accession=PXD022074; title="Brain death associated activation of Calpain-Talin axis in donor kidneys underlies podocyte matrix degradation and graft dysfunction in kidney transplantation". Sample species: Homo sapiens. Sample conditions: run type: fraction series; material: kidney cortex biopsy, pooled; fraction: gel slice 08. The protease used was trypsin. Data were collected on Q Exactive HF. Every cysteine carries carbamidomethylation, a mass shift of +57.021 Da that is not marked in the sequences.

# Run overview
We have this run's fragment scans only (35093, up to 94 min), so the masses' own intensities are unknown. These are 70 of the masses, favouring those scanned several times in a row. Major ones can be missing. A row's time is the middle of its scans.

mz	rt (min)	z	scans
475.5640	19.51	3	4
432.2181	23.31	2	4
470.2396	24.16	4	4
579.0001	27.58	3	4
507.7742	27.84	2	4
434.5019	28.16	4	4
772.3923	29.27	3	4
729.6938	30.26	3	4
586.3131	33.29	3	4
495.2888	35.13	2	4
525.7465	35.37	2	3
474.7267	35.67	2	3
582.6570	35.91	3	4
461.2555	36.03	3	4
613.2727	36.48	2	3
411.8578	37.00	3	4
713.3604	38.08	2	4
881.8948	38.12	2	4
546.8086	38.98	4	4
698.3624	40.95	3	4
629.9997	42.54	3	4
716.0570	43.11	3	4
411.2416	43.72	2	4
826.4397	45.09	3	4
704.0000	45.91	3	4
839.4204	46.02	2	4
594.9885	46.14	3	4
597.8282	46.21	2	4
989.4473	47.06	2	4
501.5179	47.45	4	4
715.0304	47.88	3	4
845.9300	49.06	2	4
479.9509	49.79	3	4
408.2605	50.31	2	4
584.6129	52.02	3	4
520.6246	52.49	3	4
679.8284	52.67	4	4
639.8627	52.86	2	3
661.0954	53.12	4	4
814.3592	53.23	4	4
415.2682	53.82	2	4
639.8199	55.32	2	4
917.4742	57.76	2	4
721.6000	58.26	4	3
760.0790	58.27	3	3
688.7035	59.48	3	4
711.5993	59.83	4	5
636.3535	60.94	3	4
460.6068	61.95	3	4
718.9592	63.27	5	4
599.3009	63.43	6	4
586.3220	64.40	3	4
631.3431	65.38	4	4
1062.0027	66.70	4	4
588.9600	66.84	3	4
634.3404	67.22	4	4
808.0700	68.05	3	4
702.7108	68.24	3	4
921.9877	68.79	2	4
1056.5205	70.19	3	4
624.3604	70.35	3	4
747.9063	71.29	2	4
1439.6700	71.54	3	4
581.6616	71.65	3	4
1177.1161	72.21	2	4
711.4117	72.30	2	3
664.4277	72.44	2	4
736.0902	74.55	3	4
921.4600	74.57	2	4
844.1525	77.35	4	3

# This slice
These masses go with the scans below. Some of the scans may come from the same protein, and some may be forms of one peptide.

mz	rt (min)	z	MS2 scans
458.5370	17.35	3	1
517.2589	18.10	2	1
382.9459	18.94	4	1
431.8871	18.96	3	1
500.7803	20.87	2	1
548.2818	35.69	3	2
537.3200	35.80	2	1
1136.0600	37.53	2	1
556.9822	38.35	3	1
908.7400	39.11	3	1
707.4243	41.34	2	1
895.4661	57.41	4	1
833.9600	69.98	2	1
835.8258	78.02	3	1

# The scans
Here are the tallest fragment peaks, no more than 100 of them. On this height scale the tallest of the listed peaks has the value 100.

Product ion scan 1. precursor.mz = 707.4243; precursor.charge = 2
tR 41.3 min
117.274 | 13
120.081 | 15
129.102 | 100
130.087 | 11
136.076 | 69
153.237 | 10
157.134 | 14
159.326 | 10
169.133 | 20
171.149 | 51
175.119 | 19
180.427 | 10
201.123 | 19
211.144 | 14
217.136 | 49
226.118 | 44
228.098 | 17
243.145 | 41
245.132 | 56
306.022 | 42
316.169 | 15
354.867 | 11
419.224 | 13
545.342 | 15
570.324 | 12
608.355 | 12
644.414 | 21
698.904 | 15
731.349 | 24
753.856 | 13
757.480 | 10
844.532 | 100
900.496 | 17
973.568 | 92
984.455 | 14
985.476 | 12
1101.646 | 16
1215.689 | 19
Leading candidate: VVNKESLVISGLR
ID confidence: very strong, 99%
From: Insulin receptor (INSR, P06213)
Interpreted peaks:
* 175.119 = y1
* 545.342 = y5
* 644.414 = y6
* 757.480 = y7
* 844.532 = y8
* 973.568 = y9
* 1101.646 = y10
* 1215.689 = y11
* 608.355 = y11++
* 570.324 = b5
* 171.149 = a2
* 698.904 = p-NH3++

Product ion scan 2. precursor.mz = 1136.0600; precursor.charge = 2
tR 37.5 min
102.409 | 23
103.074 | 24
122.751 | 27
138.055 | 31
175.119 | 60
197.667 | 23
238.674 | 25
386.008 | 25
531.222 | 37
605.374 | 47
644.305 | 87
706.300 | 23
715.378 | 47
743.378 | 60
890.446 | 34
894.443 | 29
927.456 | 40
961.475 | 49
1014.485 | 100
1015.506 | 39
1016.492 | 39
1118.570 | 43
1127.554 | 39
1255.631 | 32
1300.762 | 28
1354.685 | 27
Leading candidate: IQQDSGCKVQISPDSGGLPER
ID confidence: strong, 90%
From: Far upstream element-binding protein 2 (KHSRP, Q92945)
Interpreted peaks:
* 175.119 = y1
* 715.378 = y7
* 927.456 = y9
* 1014.485 = y10
* 1127.554 = y11
* 1255.631 = y12
* 1354.685 = y13
* 1016.492 = b9

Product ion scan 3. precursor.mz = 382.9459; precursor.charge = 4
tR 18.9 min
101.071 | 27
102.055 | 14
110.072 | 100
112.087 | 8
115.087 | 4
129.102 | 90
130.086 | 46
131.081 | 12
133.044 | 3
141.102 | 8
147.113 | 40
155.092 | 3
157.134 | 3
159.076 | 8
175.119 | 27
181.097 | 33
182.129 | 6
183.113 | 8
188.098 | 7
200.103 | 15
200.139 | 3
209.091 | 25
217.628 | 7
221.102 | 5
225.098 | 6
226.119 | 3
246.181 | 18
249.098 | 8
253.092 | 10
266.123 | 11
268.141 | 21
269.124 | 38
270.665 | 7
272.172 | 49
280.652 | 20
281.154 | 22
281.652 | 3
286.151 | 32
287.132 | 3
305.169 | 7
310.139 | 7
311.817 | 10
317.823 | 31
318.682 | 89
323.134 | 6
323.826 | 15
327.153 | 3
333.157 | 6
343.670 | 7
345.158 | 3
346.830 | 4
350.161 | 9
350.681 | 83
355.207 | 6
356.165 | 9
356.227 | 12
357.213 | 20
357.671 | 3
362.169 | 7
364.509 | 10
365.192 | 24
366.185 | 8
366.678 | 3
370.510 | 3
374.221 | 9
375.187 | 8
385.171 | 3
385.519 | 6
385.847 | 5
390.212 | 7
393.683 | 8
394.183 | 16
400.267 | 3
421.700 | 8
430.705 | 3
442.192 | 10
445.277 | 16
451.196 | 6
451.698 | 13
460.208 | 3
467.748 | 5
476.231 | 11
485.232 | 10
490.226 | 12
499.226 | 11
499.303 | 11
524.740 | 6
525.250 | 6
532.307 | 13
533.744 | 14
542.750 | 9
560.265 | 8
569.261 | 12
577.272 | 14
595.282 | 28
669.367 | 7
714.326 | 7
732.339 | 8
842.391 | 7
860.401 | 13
Leading candidate: ERPPDHQHSAQVK
ID confidence: very strong, 99%
From: Extended synaptotagmin-2 (ESYT2, A0FGR8)
Interpreted peaks:
* 147.113 = y1
* 246.181 = y2
* 445.277 = y4
* 532.307 = y5
* 669.367 = y6
* 467.748 = y8++
* 286.151 = b2
* 595.282 = b5
* 732.339 = b6
* 366.678 = b6++
* 860.401 = b7
* 430.705 = b7++
* 499.226 = b8++
* 333.157 = b8+++
* 542.750 = b9++
* 362.169 = b9+++
* 385.847 = b10+++
* 129.102 = y1-H2O
* 130.086 = y1-NH3
* 356.227 = y3-H2O
* 357.213 = y3-NH3
* 390.212 = y7-H2O++
* 268.141 = b2-H2O
* 269.124 = b2-NH3
* 365.192 = b3-H2O
* 577.272 = b5-H2O
* 714.326 = b6-H2O
* 357.671 = b6-H2O++
* 842.391 = b7-H2O
* 421.700 = b7-H2O++
* 490.226 = b8-H2O++
* 533.744 = b9-H2O++
* 569.261 = b10-H2O++
* 102.055 = a1
* 355.207 = a3
* 287.132 = int SAQ
* 310.139 = int PPD
* 101.071 = immonium Q
* 110.072 = immonium H
* 112.087 = immonium R-NH3

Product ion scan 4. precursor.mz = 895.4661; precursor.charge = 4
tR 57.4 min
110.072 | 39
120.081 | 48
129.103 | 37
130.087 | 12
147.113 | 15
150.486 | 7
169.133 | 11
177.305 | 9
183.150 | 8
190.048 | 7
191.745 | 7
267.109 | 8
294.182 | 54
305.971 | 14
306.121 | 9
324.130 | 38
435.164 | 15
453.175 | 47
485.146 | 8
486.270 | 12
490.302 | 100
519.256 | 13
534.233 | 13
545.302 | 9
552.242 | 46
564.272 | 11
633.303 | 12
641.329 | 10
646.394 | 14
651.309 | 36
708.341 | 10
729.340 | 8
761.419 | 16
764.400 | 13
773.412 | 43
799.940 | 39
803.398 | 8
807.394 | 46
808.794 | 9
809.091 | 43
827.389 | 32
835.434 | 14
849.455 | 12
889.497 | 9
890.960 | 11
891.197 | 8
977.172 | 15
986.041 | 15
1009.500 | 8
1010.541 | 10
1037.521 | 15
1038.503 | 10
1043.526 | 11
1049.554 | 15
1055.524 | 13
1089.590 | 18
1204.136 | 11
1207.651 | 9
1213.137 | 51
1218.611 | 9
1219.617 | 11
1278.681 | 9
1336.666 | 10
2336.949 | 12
Leading candidate: EGRAKVVNVEIVEEPVSYVSGEKPEEFSVPFK selected as M+1
ID confidence: very weak, 30%
From: Synemin (SYNM, O15061), if the peptide is right
Interpreted peaks:
* 147.113 = y1
* 294.182 = y2
* 490.302 = y4
* 1207.651 = y10
* 1336.666 = y11
* 1049.554 = b19++
* 129.103 = y1-H2O
* 130.087 = y1-NH3
* 835.434 = y7-H2O
* 890.960 = p-NH3++++
* 120.081 = immonium F

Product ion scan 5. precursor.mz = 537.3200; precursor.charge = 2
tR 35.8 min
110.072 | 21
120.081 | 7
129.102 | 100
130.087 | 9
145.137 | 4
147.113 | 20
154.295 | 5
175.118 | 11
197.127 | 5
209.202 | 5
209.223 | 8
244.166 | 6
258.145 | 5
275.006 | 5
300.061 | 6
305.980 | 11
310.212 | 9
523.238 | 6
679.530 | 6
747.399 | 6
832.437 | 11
Leading candidate: no confident match

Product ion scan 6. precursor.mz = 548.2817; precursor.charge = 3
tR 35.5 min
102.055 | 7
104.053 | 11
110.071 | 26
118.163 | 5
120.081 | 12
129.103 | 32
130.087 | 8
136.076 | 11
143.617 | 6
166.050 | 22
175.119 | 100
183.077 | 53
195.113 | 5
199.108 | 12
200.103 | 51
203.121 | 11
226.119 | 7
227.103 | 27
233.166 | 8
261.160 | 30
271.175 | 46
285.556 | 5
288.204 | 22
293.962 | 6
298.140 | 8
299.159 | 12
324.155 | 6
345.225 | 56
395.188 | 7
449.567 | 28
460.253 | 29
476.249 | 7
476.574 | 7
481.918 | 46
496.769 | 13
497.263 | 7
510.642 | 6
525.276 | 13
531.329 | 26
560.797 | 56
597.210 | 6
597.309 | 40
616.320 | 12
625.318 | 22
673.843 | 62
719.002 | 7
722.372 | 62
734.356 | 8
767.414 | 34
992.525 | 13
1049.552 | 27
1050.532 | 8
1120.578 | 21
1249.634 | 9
Leading candidate: AQPPEAGPQGLHDLGR
ID confidence: very strong, 99%
From: Extended synaptotagmin-2 (ESYT2, A0FGR8)
Interpreted peaks:
* 175.119 = y1
* 345.225 = y3
* 460.253 = y4
* 597.309 = y5
* 299.159 = y5++
* 767.414 = y7
* 992.525 = y9
* 496.769 = y9++
* 1049.552 = y10
* 525.276 = y10++
* 1120.578 = y11
* 560.797 = y11++
* 1249.634 = y12
* 625.318 = y12++
* 673.843 = y13++
* 449.567 = y13+++
* 722.372 = y14++
* 481.918 = y14+++
* 200.103 = b2
* 616.320 = y12-H2O++
* 183.077 = b2-NH3
* 195.113 = int PP
* 199.108 = int PE-CO
* 226.119 = int QP
* 227.103 = int PE
* 298.140 = int PEA
* 324.155 = int PPE
* 102.055 = immonium E
* 110.071 = immonium H

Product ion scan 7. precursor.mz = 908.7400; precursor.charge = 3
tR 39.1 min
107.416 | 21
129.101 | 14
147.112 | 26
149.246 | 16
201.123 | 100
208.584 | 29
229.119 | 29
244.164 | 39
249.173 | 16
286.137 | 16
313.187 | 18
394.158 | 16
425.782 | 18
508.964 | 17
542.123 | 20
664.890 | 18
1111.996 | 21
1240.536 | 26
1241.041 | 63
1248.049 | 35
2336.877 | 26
Leading candidate: DLGSEGGCLRETSEEAEDRPYQ[+0.9840]PK
ID confidence: weak, 40%
Competing matches: DLGSEGGCLRETSEEAEDRPYQPK selected as M+1 (very weak, 20%)
From: Unconventional myosin-XVB (MYO15B, Q96JP2), if the peptide is right
Interpreted peaks for the leading candidate:
* 147.112 = y1
* 244.164 = y2
* 1111.996 = y19++
* 229.119 = b2
* 286.137 = b3
* 129.101 = y1-H2O
* 201.123 = a2

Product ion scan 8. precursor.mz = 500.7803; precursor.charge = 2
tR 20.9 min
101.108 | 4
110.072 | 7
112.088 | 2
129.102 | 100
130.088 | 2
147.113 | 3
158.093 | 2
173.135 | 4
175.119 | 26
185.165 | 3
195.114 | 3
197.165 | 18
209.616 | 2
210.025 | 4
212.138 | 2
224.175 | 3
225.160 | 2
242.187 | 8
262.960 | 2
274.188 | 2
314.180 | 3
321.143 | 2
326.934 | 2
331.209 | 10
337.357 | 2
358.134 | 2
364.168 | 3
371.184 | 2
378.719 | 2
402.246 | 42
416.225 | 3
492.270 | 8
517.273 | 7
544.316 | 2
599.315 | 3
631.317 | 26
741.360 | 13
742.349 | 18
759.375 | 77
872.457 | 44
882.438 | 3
Leading candidate: KIQNDAGVR
ID confidence: very strong, 99%
From: Far upstream element-binding protein 2 (KHSRP, Q92945) (or a close relative)
Interpreted peaks:
* 175.119 = y1
* 274.188 = y2
* 331.209 = y3
* 402.246 = y4
* 517.273 = y5
* 631.317 = y6
* 759.375 = y7
* 872.457 = y8
* 242.187 = b2
* 599.315 = b5
* 158.093 = y1-NH3
* 314.180 = y3-NH3
* 741.360 = y7-H2O
* 742.349 = y7-NH3
* 371.184 = y7-H2O++
* 224.175 = b2-H2O
* 225.160 = b2-NH3
* 101.108 = a1
* 492.270 = p-NH3++
* 358.134 = int QND
* 112.088 = immonium R-NH3

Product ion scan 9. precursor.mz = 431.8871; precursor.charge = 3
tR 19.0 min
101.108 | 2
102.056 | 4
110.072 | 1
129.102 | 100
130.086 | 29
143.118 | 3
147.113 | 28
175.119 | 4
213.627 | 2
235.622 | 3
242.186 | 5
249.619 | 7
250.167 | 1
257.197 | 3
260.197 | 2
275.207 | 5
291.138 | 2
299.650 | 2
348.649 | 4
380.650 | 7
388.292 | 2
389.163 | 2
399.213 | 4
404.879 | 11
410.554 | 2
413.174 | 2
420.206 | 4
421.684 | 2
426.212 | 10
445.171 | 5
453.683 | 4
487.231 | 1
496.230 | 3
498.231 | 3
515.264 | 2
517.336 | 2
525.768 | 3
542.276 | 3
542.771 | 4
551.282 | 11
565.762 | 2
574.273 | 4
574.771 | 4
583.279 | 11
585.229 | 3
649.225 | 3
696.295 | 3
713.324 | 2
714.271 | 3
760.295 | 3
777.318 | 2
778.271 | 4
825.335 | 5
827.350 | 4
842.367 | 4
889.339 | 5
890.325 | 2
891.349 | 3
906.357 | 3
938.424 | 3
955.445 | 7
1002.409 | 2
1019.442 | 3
Leading candidate: unidentified

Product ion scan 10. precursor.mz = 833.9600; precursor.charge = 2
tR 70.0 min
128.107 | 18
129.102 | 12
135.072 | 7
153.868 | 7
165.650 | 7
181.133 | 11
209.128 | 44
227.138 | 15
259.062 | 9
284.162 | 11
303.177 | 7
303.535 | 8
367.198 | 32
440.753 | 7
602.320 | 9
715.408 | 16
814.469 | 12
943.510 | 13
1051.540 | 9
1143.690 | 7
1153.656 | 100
Leading candidate: KRWMLLPPM[+15.9949]PQPR selected as M+1
ID confidence: very weak, 35%
Competing matches: KRWMLLPPMP[+15.9949]QPR selected as M+1 (very weak, 5%); KRWMLLPPMPQP[+15.9949]R selected as M+1 (very weak, 5%)
From: Kelch-like protein 11 (KLHL11, Q9NVR0), if the peptide is right
Interpreted peaks for the leading candidate:
* 602.320 = b4
* 715.408 = b5

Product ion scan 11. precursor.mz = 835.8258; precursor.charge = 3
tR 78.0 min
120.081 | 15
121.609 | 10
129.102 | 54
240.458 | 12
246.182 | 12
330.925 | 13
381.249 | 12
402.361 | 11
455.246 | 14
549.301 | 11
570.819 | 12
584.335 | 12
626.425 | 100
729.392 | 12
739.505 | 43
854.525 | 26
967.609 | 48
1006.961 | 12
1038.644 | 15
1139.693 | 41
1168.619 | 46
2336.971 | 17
Leading candidate: KVGEAVQNTLGAVVTAIDIPLGLVK
ID confidence: strong, 90%
From: Zinc finger FYVE domain-containing protein 1 (ZFYVE1, Q9HBF4)
Interpreted peaks:
* 246.182 = y2
* 626.425 = y6
* 739.505 = y7
* 854.525 = y8
* 967.609 = y9
* 1038.644 = y10
* 1139.693 = y11
* 584.335 = b6
* 549.301 = b11++
* 1168.619 = b12
* 129.102 = y1-H2O
* 455.246 = b9-H2O++
* 381.249 = int IPLG

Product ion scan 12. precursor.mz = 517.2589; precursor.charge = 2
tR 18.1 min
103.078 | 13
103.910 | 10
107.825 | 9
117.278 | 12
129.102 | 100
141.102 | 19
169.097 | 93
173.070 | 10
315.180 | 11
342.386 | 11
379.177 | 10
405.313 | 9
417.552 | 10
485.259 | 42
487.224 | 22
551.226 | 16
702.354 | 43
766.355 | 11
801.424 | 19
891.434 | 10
Leading candidate: PAVSKGDGM[+15.9949]R
ID confidence: strong, 90%
From: AP-2 complex subunit alpha-2 (AP2A2, O94973) (or a close relative)
Interpreted peaks:
* 379.177 = y3
* 551.226 = y5
* 766.355 = y7
* 169.097 = b2
* 315.180 = y3-CH4SO
* 487.224 = y5-CH4SO
* 702.354 = y7-CH4SO
* 801.424 = y8-CH4SO
* 141.102 = a2
* 485.259 = p-CH4SO++

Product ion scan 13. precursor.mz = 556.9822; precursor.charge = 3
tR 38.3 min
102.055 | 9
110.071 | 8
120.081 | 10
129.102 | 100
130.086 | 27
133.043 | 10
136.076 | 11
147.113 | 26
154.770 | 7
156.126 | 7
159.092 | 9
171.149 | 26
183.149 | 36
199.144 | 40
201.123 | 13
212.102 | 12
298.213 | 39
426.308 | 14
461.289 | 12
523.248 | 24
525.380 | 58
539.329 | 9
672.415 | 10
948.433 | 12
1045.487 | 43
Leading candidate: KVVVVVPNEEDWKK
ID confidence: strong, 90%
From: Heterogeneous nuclear ribonucleoprotein U-like protein 2 (HNRNPUL2, Q1KMD3)
Interpreted peaks:
* 147.113 = y1
* 461.289 = y3
* 948.433 = y7
* 1045.487 = y8
* 523.248 = y8++
* 426.308 = b4
* 525.380 = b5
* 129.102 = y1-H2O
* 130.086 = y1-NH3
* 298.213 = int VVV
* 102.055 = immonium E
* 159.092 = immonium W

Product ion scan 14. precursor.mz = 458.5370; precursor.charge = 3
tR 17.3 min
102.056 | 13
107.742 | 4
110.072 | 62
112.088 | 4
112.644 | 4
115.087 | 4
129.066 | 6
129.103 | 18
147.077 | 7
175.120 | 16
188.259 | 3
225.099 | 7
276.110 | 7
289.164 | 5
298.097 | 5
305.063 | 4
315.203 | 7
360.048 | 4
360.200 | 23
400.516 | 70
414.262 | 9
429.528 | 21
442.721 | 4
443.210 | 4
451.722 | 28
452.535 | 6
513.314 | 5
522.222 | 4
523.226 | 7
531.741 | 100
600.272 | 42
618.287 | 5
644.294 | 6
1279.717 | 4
Leading candidate: SSHCQREEAGGR
ID confidence: very strong, 99%
From: Insulin receptor (INSR, P06213)
Interpreted peaks:
* 175.120 = y1
* 289.164 = y3
* 360.200 = y4
* 618.287 = y6
* 451.722 = y8++
* 531.741 = y9++
* 600.272 = y10++
* 400.516 = y10+++
* 429.528 = y11+++
* 442.721 = y8-H2O++
* 443.210 = y8-NH3++
* 523.226 = y9-NH3++
* 147.077 = a2
* 452.535 = p-H2O+++
* 129.066 = int AG
* 225.099 = int SH
* 298.097 = int HC
* 102.056 = immonium E
* 110.072 = immonium H
* 112.088 = immonium R-NH3

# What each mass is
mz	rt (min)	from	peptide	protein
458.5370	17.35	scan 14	SSHCQREEAGGR	INSR
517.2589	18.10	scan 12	PAVSKGDGM[+15.9949]R	AP2A2 (or a close relative)
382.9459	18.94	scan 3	ERPPDHQHSAQVK	ESYT2
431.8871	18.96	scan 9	unassigned	-
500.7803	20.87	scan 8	KIQNDAGVR	KHSRP (or a close relative)
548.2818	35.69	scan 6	AQPPEAGPQGLHDLGR	ESYT2
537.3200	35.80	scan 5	unassigned	-
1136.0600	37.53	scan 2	IQQDSGCKVQISPDSGGLPER	KHSRP
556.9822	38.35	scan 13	KVVVVVPNEEDWKK	HNRNPUL2
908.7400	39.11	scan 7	DLGSEGGCLRETSEEAEDRPYQ[+0.9840]PK (only a guess)	MYO15B, if the peptide is right
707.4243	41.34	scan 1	VVNKESLVISGLR	INSR
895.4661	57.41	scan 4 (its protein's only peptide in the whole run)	EGRAKVVNVEIVEEPVSYVSGEKPEEFSVPFK selected as M+1 (only a guess)	SYNM, if the peptide is right (rests on one peptide)
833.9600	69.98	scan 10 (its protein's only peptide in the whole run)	KRWMLLPPM[+15.9949]PQPR selected as M+1 (only a guess)	KLHL11, if the peptide is right (rests on one peptide)
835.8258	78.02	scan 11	KVGEAVQNTLGAVVTAIDIPLGLVK	ZFYVE1

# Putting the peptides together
- Scans 1 and 14: 2 peptides of Insulin receptor (INSR, P06213). These scans cover residues 801-813 and 1332-1343 of its 1382 residues.
- Scans 2 and 8: 2 peptides of Far upstream element-binding protein 2 (KHSRP, Q92945). These scans cover residues 170-190 and 347-355 of its 711 residues. 1 of the peptides could also come from a close relative.
- Scans 3 and 6: 2 peptides of Extended synaptotagmin-2 (ESYT2, A0FGR8). These scans cover residues 661-673 and 720-735 of its 921 residues.